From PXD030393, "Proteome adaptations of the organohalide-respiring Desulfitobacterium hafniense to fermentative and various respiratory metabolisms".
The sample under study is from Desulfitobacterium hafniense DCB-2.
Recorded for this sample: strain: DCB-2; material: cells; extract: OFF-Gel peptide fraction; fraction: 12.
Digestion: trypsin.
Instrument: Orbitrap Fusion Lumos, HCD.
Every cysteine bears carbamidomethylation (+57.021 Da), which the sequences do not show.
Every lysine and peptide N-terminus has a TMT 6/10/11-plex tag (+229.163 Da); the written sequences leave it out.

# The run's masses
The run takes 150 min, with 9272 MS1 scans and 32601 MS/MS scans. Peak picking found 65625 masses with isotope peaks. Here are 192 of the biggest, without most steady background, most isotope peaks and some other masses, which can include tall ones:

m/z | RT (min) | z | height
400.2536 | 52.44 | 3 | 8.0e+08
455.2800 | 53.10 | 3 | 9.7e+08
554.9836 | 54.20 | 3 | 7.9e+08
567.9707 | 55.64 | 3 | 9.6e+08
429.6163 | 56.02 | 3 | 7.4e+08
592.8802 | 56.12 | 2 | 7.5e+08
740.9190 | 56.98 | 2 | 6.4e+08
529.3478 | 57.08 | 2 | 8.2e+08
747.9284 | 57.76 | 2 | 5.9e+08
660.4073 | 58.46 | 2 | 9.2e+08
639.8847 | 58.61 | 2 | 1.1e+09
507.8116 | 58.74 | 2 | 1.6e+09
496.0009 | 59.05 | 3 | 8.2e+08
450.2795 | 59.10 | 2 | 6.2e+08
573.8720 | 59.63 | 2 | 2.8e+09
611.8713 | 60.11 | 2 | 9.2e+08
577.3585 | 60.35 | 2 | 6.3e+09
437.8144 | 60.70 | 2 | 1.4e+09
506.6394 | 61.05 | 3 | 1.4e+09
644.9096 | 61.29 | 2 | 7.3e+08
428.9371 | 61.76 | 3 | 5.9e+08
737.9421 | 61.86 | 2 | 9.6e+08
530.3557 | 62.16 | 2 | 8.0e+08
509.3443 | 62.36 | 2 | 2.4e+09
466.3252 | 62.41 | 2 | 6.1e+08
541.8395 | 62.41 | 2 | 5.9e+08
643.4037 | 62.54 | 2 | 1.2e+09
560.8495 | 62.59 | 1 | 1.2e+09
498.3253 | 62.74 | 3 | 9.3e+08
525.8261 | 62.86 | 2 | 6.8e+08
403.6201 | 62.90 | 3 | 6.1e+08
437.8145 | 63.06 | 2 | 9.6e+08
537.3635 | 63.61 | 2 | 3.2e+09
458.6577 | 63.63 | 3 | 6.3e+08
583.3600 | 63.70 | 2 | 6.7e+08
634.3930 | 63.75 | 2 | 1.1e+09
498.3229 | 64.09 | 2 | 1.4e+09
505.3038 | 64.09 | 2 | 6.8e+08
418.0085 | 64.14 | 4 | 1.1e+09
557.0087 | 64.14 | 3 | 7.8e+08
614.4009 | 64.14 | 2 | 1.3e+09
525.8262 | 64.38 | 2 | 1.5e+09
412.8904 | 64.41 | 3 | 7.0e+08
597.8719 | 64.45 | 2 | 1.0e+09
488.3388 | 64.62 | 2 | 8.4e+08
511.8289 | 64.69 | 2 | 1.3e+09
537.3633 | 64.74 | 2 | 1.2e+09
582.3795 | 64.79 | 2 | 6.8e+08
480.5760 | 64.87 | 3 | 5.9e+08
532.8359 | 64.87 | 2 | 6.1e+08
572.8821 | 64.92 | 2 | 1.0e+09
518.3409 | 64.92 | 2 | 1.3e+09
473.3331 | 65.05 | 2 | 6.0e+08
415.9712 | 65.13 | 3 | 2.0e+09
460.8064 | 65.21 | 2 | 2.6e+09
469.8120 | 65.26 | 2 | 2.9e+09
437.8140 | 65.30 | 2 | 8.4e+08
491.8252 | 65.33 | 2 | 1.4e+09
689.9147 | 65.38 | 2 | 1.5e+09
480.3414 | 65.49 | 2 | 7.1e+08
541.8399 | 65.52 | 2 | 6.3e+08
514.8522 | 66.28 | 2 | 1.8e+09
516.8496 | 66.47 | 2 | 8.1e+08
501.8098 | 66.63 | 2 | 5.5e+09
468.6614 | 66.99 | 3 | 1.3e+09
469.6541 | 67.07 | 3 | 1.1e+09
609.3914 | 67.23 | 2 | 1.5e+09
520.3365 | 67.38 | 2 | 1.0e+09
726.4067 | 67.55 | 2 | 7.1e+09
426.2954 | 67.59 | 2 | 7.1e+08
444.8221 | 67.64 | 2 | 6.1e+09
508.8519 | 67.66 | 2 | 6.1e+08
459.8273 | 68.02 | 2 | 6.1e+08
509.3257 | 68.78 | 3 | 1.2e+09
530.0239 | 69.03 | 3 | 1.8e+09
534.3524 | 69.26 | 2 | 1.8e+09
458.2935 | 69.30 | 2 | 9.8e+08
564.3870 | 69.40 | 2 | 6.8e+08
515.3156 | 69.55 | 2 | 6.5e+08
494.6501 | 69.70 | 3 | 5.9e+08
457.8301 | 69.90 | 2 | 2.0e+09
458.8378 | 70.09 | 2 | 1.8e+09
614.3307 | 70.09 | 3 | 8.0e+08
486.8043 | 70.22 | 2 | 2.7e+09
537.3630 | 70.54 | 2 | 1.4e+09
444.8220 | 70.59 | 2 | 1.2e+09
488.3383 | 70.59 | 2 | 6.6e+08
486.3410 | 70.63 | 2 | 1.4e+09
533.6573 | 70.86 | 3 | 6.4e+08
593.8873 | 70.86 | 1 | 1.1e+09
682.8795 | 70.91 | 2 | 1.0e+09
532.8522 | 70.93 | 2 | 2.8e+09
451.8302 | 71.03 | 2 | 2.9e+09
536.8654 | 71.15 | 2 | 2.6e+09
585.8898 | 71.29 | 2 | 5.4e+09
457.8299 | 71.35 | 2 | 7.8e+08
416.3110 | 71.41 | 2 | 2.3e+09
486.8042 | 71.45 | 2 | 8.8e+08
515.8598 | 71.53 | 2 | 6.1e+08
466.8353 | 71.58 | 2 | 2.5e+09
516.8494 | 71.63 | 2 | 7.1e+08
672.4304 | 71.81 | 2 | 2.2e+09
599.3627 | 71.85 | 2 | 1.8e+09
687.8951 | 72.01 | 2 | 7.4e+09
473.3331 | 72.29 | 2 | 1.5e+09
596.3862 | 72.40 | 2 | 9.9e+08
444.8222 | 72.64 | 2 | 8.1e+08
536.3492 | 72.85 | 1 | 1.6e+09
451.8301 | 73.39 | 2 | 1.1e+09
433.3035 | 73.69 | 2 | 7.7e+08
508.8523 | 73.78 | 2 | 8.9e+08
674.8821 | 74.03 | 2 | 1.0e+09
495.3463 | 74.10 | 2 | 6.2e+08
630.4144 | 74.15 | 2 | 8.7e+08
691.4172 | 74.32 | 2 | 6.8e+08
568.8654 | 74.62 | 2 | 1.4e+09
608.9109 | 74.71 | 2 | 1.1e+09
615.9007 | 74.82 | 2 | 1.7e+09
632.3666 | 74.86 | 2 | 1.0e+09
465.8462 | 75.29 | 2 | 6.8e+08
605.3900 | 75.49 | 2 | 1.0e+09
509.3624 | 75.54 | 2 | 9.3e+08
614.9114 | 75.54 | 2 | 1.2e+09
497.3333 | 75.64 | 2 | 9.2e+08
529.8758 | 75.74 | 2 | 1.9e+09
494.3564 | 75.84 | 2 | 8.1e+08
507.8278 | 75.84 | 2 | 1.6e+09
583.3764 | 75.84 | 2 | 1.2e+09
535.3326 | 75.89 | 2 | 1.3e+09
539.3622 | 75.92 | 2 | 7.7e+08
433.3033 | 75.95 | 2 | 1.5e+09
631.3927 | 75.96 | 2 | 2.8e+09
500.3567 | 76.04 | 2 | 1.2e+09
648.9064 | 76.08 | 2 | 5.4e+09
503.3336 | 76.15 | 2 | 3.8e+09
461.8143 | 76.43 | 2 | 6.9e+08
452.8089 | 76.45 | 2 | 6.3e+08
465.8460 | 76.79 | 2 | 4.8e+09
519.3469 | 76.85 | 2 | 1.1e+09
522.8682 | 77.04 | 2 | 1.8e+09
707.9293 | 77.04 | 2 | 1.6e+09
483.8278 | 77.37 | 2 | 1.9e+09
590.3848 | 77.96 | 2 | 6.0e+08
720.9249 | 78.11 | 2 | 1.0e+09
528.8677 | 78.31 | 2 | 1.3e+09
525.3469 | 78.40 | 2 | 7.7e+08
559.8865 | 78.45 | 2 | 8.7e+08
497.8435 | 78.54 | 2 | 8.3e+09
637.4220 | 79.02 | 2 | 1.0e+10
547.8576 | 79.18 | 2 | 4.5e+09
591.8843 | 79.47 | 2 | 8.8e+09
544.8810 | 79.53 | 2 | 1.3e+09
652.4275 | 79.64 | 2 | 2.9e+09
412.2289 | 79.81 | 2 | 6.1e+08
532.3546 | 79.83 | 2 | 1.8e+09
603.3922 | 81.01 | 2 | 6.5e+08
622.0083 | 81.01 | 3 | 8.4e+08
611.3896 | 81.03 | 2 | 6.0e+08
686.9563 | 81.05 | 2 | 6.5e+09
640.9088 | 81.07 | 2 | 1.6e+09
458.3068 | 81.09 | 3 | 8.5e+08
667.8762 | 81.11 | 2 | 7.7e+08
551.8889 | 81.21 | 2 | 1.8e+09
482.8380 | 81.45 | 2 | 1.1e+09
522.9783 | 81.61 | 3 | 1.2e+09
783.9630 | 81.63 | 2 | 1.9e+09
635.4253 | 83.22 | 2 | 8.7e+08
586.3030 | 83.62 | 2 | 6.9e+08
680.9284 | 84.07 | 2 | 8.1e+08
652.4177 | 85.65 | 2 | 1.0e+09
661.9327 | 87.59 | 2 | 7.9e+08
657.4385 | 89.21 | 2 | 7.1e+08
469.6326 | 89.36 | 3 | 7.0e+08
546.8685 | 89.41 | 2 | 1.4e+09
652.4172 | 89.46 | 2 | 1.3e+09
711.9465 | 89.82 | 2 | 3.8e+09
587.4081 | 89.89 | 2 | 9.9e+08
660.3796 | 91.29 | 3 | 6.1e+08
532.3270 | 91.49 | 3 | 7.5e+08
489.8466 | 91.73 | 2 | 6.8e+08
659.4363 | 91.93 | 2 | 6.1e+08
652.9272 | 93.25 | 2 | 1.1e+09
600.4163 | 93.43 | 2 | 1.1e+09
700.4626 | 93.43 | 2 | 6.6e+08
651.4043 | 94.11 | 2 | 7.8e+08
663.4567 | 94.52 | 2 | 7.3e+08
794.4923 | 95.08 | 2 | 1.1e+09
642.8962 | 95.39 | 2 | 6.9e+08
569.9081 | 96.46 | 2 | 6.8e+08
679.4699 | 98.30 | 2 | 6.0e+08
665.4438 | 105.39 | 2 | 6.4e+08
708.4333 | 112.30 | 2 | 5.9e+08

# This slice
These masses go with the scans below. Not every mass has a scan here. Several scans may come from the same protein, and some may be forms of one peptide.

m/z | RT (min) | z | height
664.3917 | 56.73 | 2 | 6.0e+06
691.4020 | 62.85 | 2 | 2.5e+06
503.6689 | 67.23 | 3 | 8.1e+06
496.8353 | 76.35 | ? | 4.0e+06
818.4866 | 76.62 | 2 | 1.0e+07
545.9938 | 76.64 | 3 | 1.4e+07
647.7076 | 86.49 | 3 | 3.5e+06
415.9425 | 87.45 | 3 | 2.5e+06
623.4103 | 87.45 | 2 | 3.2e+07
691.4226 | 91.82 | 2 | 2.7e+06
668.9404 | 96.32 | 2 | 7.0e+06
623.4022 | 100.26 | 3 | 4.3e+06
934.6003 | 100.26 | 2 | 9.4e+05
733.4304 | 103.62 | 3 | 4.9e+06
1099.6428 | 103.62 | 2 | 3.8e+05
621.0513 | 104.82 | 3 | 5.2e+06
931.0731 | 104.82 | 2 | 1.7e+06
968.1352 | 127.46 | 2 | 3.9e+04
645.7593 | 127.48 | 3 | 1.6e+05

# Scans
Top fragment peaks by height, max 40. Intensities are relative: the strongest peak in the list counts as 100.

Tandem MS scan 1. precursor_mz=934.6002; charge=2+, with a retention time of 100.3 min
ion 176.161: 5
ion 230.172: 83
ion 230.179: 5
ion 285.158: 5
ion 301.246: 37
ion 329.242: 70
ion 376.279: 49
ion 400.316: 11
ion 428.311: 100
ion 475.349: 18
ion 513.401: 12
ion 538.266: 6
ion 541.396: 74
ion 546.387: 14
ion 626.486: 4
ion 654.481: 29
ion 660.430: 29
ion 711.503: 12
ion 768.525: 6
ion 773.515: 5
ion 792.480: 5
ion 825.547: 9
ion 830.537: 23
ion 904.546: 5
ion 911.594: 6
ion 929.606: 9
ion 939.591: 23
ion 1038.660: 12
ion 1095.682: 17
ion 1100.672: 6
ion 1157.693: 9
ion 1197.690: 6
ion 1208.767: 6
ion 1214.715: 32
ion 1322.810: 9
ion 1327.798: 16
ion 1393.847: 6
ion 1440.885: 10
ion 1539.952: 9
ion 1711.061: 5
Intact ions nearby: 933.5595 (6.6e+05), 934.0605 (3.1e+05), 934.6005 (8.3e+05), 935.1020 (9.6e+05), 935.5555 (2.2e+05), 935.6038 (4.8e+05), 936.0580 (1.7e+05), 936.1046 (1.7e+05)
Fragment assignments: y1 (376.279), y2 (475.349), y3 (546.387), y4 (660.430), y5 (773.515), y6 (830.537), y7 (929.606), y9 (1100.672), y10 (1157.693), y11 (1214.715), y12 (1327.798), y13 (1440.885), y14 (1539.952), b1 (329.242), b2 (428.311), b3 (541.396), b4 (654.481), b5 (711.503), b6 (768.525), b7 (825.547), b8 (939.591), b9 (1038.660), b10 (1095.682), b11 (1208.767), b12 (1322.810), b13 (1393.847), y11-NH3 (1197.690), a1 (301.246), a2 (400.316), a3 (513.401), a4 (626.486), a8 (911.594), internal GIN (285.158), intact tag (230.172)
Hits:
- VVIIGGGNVGINAVK - 99%
Source protein: Alanine dehydrogenase (Dhaf_2068, B8FRW7)

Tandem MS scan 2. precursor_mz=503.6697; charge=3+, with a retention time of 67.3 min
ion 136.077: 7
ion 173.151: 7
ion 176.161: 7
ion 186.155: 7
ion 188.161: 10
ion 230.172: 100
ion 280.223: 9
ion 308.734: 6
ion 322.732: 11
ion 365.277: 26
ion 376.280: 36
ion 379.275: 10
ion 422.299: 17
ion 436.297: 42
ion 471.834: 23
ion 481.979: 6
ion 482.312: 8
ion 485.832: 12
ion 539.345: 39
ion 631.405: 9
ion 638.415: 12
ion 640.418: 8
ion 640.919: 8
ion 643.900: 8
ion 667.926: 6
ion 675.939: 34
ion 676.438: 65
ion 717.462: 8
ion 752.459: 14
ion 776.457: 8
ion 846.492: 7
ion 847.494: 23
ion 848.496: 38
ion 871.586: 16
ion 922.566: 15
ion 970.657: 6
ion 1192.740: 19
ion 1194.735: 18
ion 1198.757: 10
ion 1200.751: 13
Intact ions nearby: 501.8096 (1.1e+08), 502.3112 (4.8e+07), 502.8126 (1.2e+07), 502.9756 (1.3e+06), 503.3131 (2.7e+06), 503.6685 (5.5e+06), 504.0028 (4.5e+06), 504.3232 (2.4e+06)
Fragment assignments: y1 (376.280), y2 (539.345), y3 (638.415), y4 (752.459), y6 (922.566), b2++ (322.732), b3++ (379.275), b4 (871.586), b4++ (436.297), b5 (970.657), b5++ (485.832), imm(Y) (136.077), intact tag (230.172)
Hits:
- KGLNVYK - 99%
Source protein: Alanine dehydrogenase (Dhaf_2068, B8FRW7)

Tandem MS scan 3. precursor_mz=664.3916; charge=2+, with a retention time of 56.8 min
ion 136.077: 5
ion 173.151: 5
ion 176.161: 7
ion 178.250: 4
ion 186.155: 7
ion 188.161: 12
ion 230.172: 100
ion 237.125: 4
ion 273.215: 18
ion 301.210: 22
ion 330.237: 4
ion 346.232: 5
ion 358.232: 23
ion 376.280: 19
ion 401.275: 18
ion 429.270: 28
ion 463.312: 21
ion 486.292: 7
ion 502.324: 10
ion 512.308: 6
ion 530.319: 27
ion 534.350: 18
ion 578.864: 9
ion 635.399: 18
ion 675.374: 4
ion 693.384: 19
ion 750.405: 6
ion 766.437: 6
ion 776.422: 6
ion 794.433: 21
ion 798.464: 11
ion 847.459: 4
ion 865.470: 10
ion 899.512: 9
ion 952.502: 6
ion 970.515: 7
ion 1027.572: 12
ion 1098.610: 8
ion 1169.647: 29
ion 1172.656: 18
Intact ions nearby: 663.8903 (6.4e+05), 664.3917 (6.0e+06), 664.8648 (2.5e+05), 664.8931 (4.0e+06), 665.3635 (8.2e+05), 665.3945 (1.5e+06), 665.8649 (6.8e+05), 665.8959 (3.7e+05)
Fragment assignments: y1 (376.280), y2 (463.312), y3 (534.350), y4 (635.399), y5 (798.464), y6 (899.512), y8 (1027.572), b1 (301.210), b2 (358.232), b3 (429.270), b4 (530.319), b5 (693.384), b6 (794.433), b7 (865.470), b8 (952.502), b4-H2O (512.308), b5-H2O (675.374), b6-H2O (776.422), b7-H2O (847.459), a1 (273.215), a2 (330.237), a3 (401.275), a4 (502.324), a6 (766.437), imm(Y) (136.077), intact tag (230.172)
Hits:
- AGATYTASK - 99%
Source protein: Short-chain dehydrogenase/reductase SDR (Dhaf_2647, B8FW61)

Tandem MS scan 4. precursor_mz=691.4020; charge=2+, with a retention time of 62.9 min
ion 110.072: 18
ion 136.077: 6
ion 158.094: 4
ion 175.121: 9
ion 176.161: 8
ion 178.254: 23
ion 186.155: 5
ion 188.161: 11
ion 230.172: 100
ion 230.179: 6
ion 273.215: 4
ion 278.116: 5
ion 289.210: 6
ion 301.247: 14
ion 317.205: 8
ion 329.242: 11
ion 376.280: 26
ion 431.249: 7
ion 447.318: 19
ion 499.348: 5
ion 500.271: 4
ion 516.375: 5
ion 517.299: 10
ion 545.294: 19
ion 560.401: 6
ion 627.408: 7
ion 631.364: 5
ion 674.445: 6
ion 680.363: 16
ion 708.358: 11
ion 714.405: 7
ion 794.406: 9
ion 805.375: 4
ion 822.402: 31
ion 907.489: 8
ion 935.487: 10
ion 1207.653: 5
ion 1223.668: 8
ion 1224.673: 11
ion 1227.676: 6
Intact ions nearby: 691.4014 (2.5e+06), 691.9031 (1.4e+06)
Fragment assignments: y1 (376.280), y2 (447.318), y3 (560.401), y4 (674.445), b1 (317.205), b2 (431.249), b3 (545.294), b4 (708.358), b5 (822.402), b6 (935.487), b5-NH3 (805.375), a1 (289.210), a3 (517.299), a4 (680.363), a5 (794.406), a6 (907.489), imm(Y) (136.077), intact tag (230.172)
Hits:
- SNNYNIAK - 99%
Source protein: Alanine dehydrogenase (Dhaf_2068, B8FRW7)

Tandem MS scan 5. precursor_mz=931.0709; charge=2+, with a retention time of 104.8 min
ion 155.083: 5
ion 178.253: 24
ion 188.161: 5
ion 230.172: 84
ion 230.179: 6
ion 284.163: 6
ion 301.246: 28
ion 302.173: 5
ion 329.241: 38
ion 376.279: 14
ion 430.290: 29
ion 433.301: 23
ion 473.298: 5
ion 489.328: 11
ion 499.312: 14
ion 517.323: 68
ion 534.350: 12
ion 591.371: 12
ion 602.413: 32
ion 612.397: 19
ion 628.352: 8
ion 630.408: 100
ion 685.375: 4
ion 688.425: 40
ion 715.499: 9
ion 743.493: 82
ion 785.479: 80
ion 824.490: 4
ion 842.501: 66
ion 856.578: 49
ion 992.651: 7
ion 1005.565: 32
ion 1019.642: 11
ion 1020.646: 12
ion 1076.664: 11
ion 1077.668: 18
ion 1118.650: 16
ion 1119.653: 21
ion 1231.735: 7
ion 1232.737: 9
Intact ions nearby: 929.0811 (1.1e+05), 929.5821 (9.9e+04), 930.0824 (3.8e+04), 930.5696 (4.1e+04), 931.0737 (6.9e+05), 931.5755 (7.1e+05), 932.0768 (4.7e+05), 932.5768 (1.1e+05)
Fragment assignments: y1 (376.279), y2 (433.301), y3 (534.350), y4 (591.371), y5 (688.425), y6 (785.479), y7 (842.501), y8 (1005.565), y9 (1118.650), y10 (1231.735), b1 (329.241), b2 (430.290), b3 (517.323), b4 (630.408), b5 (743.493), b6 (856.578), b7 (1019.642), b8 (1076.664), y7-H2O (824.490), b3-H2O (499.312), b4-H2O (612.397), a1 (301.246), a3 (489.328), a4 (602.413), a5 (715.499), internal GP (155.083), internal TSL-H2O (284.163), internal TSL (302.173), intact tag (230.172), b7 isotope (1020.646), y9 isotope (1119.653), y10 isotope (1232.737)
Hits:
- VTSLILYGPPGTGK - 99%
Source protein: Replication-associated recombination protein A (Dhaf_3583, B8FQR3)

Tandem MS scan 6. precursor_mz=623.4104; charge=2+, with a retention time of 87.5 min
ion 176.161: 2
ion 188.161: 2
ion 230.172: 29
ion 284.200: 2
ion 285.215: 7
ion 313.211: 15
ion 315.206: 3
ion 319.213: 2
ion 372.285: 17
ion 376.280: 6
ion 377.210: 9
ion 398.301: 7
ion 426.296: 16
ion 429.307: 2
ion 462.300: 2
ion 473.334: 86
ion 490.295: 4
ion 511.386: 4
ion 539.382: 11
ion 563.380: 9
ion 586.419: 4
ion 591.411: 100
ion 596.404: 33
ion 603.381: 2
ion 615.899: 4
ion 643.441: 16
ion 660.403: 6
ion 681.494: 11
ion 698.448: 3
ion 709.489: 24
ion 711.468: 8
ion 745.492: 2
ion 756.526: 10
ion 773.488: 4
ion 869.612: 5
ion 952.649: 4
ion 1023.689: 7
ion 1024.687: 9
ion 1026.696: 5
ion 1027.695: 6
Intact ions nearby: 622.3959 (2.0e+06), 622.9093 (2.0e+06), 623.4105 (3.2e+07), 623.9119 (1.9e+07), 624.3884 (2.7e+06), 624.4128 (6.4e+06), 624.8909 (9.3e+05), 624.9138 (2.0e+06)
Fragment assignments: y1 (376.280), y2 (473.334), y3 (586.419), y4 (643.441), y5 (756.526), y6 (869.612), b1 (377.210), b2 (490.295), b3 (603.381), b4 (660.403), b5 (773.488), b2-CH4SO (426.296), b3-CH4SO (539.382), b4-CH4SO (596.404), b5-CH4SO (709.489), a2 (462.300), a5 (745.492), precursor-CH4SO++ (591.411), internal IIG (284.200), intact tag (230.172)
Hits:
- M[Oxidation]IIGIPK - 99%
Source protein: Alanine dehydrogenase (Dhaf_2068, B8FRW7)

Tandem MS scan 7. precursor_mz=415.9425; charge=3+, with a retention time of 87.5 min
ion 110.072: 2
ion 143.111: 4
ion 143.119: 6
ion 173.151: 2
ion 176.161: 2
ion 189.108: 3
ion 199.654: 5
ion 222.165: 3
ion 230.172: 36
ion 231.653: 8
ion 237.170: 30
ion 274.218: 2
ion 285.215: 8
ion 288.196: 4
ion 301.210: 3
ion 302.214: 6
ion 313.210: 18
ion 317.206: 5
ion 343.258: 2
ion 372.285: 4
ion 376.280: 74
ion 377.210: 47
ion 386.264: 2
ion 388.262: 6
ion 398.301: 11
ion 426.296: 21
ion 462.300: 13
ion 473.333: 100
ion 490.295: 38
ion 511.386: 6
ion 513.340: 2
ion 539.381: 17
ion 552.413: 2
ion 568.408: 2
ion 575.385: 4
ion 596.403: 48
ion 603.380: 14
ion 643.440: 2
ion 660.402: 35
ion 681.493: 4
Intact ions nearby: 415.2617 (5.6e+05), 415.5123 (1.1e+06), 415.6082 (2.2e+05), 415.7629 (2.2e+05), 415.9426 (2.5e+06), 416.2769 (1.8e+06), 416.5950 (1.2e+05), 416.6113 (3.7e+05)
Same neutral mass as scan 6, in a different charge state and at about the same time. The peaks in common include that scan's b1, b2, b3, b4, y1, y2 and y4.
Fragment assignments: y1 (376.280), y2 (473.333), y2++ (237.170), y4 (643.440), b1 (377.210), b2 (490.295), b3 (603.380), b4 (660.402), y3-H2O (568.408), b2-CH4SO (426.296), b3-CH4SO (539.381), b4-CH4SO (596.403), a2 (462.300), a3 (575.385), intact tag (230.172)
Hits:
- M[Oxidation]IIGIPK - 99%
Source protein: Alanine dehydrogenase (Dhaf_2068, B8FRW7)

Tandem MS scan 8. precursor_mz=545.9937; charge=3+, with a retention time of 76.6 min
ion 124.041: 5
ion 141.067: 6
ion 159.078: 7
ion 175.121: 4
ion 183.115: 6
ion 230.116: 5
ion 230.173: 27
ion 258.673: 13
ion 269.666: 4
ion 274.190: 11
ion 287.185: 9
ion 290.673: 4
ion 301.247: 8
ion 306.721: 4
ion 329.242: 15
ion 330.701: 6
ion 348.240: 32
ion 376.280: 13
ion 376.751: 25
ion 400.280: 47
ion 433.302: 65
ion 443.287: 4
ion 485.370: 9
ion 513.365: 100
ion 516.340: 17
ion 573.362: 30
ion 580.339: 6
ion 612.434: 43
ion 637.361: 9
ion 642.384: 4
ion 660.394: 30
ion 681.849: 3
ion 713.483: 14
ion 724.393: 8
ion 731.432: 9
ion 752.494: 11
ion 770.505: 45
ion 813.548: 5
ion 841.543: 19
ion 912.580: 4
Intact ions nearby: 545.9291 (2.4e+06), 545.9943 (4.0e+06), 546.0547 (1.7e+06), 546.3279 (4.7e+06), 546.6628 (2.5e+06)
Fragment assignments: y1 (376.280), y2 (433.302), y3 (580.339), y3++ (290.673), y4 (637.361), y5 (724.393), b1 (329.242), b2 (400.280), b3 (513.365), b4 (612.434), b5 (713.483), b6 (770.505), b7 (841.543), b8 (912.580), y3-CH4SO (516.340), y3-CH4SO++ (258.673), y4-CH4SO (573.362), y5-CH4SO (660.394), y6-CH4SO (731.432), b6-H2O (752.494), a1 (301.247), a3 (485.370), a7 (813.548), internal TG-H2O (141.067), internal TG (159.078), internal TGA (230.116), intact tag (230.173)
Hits:
- VAIVTGAASGM[Oxidation]GK - 99%
Source protein: Short-chain dehydrogenase/reductase SDR (Dhaf_2647, B8FW61)

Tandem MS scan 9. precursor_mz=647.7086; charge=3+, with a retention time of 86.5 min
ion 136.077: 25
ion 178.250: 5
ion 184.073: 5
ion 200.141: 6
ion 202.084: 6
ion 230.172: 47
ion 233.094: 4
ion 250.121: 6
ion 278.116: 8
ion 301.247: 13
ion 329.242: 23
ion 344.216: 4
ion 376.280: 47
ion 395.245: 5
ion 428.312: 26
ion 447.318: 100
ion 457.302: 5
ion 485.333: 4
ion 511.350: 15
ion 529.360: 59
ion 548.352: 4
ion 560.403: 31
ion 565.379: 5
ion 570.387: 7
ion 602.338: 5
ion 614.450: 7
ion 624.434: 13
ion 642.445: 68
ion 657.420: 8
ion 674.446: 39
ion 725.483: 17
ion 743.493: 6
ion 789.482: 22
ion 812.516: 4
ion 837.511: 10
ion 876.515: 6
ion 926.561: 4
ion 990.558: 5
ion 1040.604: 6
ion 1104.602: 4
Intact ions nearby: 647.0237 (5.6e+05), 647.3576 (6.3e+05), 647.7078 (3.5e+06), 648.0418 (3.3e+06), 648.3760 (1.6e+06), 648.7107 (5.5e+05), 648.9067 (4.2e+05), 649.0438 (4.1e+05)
Compared with scan 4, the neutral mass is about 559.31 Da heavier. Recurring here: scan 4's y1, y2, y3 and y4. Shifted by that mass: that scan's b1 to 876.515 (b6 here), b2 to 990.558 (b7 here), b3 to 1104.602 (b8 here).
Fragment assignments: y1 (376.280), y2 (447.318), y3 (560.403), y4 (674.446), y5 (837.511), b1 (329.242), b2 (428.312), b3 (529.360), b4 (642.445), b5 (789.482), b6 (876.515), b7 (990.558), b8 (1104.602), y4-NH3 (657.420), b3-H2O (511.350), b4-H2O (624.434), b5-CH4SO (725.483), b6-CH4SO (812.516), b7-CH4SO (926.561), b8-CH4SO (1040.604), a1 (301.247), a4 (614.450), internal SN-H2O (184.073), internal SN (202.084), internal NY-CO (250.121), internal NY (278.116), imm(Y) (136.077), intact tag (230.172)
Hits:
- VVTLM[Oxidation]SNNYNIAK - 99%
Source protein: Alanine dehydrogenase (Dhaf_2068, B8FRW7)

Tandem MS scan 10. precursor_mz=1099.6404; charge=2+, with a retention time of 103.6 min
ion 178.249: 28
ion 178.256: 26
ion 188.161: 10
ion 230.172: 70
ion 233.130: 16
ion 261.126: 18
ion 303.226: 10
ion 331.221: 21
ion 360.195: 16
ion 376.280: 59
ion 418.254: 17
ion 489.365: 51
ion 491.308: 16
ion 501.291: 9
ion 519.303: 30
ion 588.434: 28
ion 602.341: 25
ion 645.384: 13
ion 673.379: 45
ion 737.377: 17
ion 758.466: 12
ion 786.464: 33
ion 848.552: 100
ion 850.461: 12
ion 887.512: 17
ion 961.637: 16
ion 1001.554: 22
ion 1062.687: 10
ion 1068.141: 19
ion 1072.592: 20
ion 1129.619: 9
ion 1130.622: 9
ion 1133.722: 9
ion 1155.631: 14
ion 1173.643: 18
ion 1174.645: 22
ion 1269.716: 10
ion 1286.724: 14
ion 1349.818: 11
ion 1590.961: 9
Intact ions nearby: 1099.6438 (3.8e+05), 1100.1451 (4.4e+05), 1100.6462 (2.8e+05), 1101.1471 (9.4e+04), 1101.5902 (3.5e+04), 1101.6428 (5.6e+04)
Fragment assignments: y1 (376.280), y2 (489.365), y3 (588.434), y5 (848.552), y6 (961.637), y7 (1062.687), y8 (1133.722), b1 (331.221), b2 (418.254), b3 (519.303), b5 (737.377), b6 (850.461), y12-NH3++ (758.466), b3-H2O (501.291), b4-CH4SO (602.341), b5-CH4SO (673.379), b6-CH4SO (786.464), b7-CH4SO (887.512), b8-CH4SO (1001.554), b9-CH4SO (1072.592), b10-CH4SO (1173.643), b11-CH4SO (1286.724), a1 (303.226), a3 (491.308), internal PY-CO (233.130), internal PY (261.126), internal PYV (360.195), intact tag (230.172), b10-CH4SO isotope (1174.645)
Hits:
- TSTM[Oxidation]ALTNATLPYVLK - 99%
Source protein: Alanine dehydrogenase (Dhaf_2068, B8FRW7)

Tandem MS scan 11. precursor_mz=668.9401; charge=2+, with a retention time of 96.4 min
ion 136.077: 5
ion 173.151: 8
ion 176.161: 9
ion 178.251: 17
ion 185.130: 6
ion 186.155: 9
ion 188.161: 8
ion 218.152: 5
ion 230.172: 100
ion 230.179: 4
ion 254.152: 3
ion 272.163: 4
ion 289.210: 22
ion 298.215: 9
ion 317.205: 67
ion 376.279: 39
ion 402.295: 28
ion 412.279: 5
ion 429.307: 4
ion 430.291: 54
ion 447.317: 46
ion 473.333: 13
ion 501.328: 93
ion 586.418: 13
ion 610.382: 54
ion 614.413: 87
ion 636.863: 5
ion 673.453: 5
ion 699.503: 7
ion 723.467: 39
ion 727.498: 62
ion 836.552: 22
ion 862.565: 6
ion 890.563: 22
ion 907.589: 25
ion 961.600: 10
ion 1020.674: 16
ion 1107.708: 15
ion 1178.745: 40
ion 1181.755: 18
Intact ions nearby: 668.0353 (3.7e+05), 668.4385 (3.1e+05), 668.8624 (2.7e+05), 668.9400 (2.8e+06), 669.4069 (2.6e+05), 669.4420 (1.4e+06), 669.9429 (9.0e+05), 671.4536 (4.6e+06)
Fragment assignments: y1 (376.279), y2 (447.317), y3 (610.382), y4 (723.467), y5 (836.552), y6 (907.589), y7 (1020.674), b1 (317.205), b2 (430.291), b3 (501.328), b4 (614.413), b5 (727.498), b6 (890.563), b7 (961.600), y2-H2O (429.307), b2-H2O (412.279), a1 (289.210), a2 (402.295), a3 (473.333), a4 (586.418), a5 (699.503), a6 (862.565), internal IA (185.130), internal IAL (298.215), imm(Y) (136.077), intact tag (230.172)
Hits:
- SIALLYAK - 99%
Source protein: Short-chain dehydrogenase/reductase SDR (Dhaf_2647, B8FW61)

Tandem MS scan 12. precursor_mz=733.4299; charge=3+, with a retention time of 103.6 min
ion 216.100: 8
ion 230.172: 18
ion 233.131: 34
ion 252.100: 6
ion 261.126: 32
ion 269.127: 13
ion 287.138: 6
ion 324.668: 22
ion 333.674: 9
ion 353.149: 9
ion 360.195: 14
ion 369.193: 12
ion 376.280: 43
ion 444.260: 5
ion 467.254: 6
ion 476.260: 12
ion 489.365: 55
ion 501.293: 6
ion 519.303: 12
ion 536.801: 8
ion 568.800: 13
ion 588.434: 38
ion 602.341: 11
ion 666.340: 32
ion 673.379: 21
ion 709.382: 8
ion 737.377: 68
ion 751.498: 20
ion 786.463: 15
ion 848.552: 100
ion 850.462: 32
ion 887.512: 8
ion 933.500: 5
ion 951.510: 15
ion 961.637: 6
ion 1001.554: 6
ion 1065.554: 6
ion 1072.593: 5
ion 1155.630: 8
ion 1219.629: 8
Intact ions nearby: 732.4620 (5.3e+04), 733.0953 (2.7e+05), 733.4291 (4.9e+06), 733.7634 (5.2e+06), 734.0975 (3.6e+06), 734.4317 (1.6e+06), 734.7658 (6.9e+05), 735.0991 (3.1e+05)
Same neutral mass as scan 10, in a different charge state and at about the same time. Recurring here: that scan's b3, b5, b6, y1, y2, y3, y5 and y6.
Fragment assignments: y1 (376.280), y2 (489.365), y3 (588.434), y4 (751.498), y5 (848.552), y6 (961.637), b3 (519.303), b4 (666.340), b5 (737.377), b6 (850.462), b7 (951.510), b8 (1065.554), b3-H2O (501.293), b4-CH4SO (602.341), b5-CH4SO (673.379), b6-CH4SO (786.463), b7-CH4SO (887.512), b7-H2O (933.500), b8-CH4SO (1001.554), b9-CH4SO (1072.593), b10-H2O (1219.629), a5 (709.382), internal TN (216.100), internal PY-CO (233.131), internal PY (261.126), internal TNA-H2O (269.127), internal TNA (287.138), internal PYV (360.195), intact tag (230.172)
Hits:
- TSTM[Oxidation]ALTNATLPYVLK - 99%
Source protein: Alanine dehydrogenase (Dhaf_2068, B8FRW7)

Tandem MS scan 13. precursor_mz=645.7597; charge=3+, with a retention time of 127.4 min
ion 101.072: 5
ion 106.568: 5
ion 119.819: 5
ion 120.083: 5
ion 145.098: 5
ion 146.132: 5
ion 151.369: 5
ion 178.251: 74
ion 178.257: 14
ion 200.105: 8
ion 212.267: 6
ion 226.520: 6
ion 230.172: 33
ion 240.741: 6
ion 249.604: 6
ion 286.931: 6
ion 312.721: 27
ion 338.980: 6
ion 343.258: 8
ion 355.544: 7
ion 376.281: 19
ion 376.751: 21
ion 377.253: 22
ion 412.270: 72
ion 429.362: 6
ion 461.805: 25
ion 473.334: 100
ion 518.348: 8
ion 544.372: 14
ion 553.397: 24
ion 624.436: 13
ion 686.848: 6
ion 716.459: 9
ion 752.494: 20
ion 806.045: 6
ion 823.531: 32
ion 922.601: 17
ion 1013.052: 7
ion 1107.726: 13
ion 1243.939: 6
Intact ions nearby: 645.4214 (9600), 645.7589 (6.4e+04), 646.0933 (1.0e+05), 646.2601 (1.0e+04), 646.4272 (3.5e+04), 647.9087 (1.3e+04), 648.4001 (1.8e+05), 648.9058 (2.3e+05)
Fragment assignments: y1 (376.281), y2 (473.334), y3 (544.372), y5 (716.459), b1 (343.258), b3 (553.397), b4 (624.436), b5 (752.494), b6 (823.531), b7 (922.601), imm(Q) (101.072), intact tag (230.172)
Hits:
- IPIAQAVLAIATAPK - 99%
Source protein: Replication-associated recombination protein A (Dhaf_3583, B8FQR3)

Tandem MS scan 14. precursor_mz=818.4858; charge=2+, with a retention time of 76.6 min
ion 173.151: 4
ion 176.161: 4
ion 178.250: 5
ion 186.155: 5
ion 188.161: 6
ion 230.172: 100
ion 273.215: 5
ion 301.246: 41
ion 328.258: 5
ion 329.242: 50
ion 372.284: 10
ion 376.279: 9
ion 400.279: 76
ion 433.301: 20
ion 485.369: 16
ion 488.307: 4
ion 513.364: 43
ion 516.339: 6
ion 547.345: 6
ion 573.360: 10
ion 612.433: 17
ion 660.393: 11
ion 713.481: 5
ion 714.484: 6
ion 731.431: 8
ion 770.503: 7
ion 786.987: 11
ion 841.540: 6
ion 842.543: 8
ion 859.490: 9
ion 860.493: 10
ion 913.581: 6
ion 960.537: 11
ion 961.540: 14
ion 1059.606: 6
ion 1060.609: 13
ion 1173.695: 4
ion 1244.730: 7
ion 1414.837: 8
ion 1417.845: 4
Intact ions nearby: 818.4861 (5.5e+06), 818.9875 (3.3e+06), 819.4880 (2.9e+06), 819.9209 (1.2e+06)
The same neutral mass as scan 8, at another charge and at about the same time. The peaks in common include that scan's b2, b3, b4, b5, b6, b7, y1 and y2.
Fragment assignments: y1 (376.279), y2 (433.301), b1 (329.242), b2 (400.279), b3 (513.364), b4 (612.433), b5 (713.481), b6 (770.503), b7 (841.540), y3-CH4SO (516.339), y4-CH4SO (573.360), y5-CH4SO (660.393), y6-CH4SO (731.431), y8-CH4SO (859.490), y9-CH4SO (960.537), y10-CH4SO (1059.606), a1 (301.246), a2 (372.284), a3 (485.369), intact tag (230.172), y8-CH4SO isotope (860.493)
Hits:
- VAIVTGAASGM[Oxidation]GK - 99%
Source protein: Short-chain dehydrogenase/reductase SDR (Dhaf_2647, B8FW61)

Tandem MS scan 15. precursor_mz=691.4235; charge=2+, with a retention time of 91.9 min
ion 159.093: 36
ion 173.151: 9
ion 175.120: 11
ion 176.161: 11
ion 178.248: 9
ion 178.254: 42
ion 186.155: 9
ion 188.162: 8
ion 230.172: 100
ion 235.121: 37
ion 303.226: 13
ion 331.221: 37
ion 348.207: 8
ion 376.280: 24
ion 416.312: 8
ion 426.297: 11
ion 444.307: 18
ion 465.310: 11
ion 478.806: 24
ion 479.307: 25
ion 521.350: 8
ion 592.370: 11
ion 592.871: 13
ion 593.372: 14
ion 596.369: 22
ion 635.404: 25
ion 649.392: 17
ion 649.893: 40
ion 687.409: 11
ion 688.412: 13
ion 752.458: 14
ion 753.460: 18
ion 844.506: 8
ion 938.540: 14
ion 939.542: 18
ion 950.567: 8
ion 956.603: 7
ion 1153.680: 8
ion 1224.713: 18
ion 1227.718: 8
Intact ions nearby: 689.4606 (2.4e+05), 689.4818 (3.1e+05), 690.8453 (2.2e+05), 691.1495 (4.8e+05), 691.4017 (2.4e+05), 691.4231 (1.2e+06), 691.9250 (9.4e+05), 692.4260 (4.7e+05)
Fragment assignments: y1 (376.280), y3 (596.369), y5 (752.458), y6 (938.540), b1 (331.221), b2 (444.307), b4 (687.409), b2-H2O (426.297), a1 (303.226), a2 (416.312), imm(W) (159.093), intact tag (230.172)
Hits:
- TIWGVGYK - 99%
Source protein: Stage 0 sporulation protein A homolog (Dhaf_2286, B8FSV6)

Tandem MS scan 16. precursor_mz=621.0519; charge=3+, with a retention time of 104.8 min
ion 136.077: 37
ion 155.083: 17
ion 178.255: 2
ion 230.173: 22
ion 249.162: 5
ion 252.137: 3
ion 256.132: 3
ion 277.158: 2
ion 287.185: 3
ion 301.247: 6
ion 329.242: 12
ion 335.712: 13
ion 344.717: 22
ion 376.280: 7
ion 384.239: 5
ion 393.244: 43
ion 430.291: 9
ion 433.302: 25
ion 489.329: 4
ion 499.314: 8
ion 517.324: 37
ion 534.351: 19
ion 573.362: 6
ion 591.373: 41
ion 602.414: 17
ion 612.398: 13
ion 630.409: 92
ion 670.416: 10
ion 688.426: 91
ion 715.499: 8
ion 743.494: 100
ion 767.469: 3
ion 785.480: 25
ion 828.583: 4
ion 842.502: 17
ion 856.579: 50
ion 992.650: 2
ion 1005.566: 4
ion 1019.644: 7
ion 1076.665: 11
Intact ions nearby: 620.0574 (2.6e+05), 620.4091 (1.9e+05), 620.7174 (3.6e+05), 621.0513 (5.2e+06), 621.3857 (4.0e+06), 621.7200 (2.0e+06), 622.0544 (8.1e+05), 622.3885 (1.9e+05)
Same neutral mass as scan 5, at another charge and at about the same time. The peaks in common include scan 5's y1, y2, y3, y4, y5, y6, y7 and y8.
Fragment assignments: y1 (376.280), y2 (433.302), y3 (534.351), y4 (591.373), y5 (688.426), y5++ (344.717), y6 (785.480), y6++ (393.244), y7 (842.502), y8 (1005.566), b1 (329.242), b2 (430.291), b3 (517.324), b4 (630.409), b5 (743.494), b6 (856.579), b7 (1019.644), b8 (1076.665), y4-H2O (573.362), y4-H2O++ (287.185), y5-H2O (670.416), y5-H2O++ (335.712), y6-H2O (767.469), y6-H2O++ (384.239), b3-H2O (499.314), b4-H2O (612.398), a1 (301.247), a3 (489.329), a4 (602.414), a5 (715.499), a6 (828.583), internal GP (155.083), internal LY-CO (249.162), internal GPP (252.137), internal PGT (256.132), internal LY (277.158), imm(Y) (136.077), intact tag (230.173)
Hits:
- VTSLILYGPPGTGK - 99%
Source protein: Replication-associated recombination protein A (Dhaf_3583, B8FQR3)

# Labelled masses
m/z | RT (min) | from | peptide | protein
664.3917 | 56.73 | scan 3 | AGATYTASK | Short-chain dehydrogenase/reductase SDR (B8FW61)
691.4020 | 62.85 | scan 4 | SNNYNIAK | Alanine dehydrogenase (B8FRW7)
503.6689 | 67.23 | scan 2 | KGLNVYK | Alanine dehydrogenase (B8FRW7)
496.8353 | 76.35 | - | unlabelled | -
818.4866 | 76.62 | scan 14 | VAIVTGAASGM[Oxidation]GK | Short-chain dehydrogenase/reductase SDR (B8FW61)
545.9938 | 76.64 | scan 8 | VAIVTGAASGM[Oxidation]GK | Short-chain dehydrogenase/reductase SDR (B8FW61)
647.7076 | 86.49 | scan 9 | VVTLM[Oxidation]SNNYNIAK | Alanine dehydrogenase (B8FRW7)
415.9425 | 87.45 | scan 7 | M[Oxidation]IIGIPK | Alanine dehydrogenase (B8FRW7)
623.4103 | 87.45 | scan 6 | M[Oxidation]IIGIPK | Alanine dehydrogenase (B8FRW7)
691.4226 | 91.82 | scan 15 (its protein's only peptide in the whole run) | TIWGVGYK | Stage 0 sporulation protein A homolog (B8FSV6) (rests on one peptide)
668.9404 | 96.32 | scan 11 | SIALLYAK | Short-chain dehydrogenase/reductase SDR (B8FW61)
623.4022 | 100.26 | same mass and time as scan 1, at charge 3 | VVIIGGGNVGINAVK | Alanine dehydrogenase (B8FRW7)
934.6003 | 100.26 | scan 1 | VVIIGGGNVGINAVK | Alanine dehydrogenase (B8FRW7)
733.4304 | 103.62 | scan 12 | TSTM[Oxidation]ALTNATLPYVLK | Alanine dehydrogenase (B8FRW7)
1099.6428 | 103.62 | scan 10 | TSTM[Oxidation]ALTNATLPYVLK | Alanine dehydrogenase (B8FRW7)
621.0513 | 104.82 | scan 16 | VTSLILYGPPGTGK | Replication-associated recombination protein A (B8FQR3)
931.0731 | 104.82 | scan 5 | VTSLILYGPPGTGK | Replication-associated recombination protein A (B8FQR3)
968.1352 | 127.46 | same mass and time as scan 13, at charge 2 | IPIAQAVLAIATAPK | Replication-associated recombination protein A (B8FQR3)
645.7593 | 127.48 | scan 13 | IPIAQAVLAIATAPK | Replication-associated recombination protein A (B8FQR3)

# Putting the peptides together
- Scans 1, 2, 4, 6, 7, 9, 10 and 12: 6 peptides of Alanine dehydrogenase (Dhaf_2068, B8FRW7). These scans cover residues 1-7, 171-185, 215-227, 309-324 and 342-348 of its 371 residues.
- Scans 3, 8, 11 and 14: 3 peptides of Short-chain dehydrogenase/reductase SDR (Dhaf_2647, B8FW61). These scans cover residues 7-27 and 151-159 of its 252 residues.
- Scans 5, 13 and 16: 2 peptides of Replication-associated recombination protein A (Dhaf_3583, B8FQR3). These scans cover residues 50-63 and 331-345 of its 437 residues.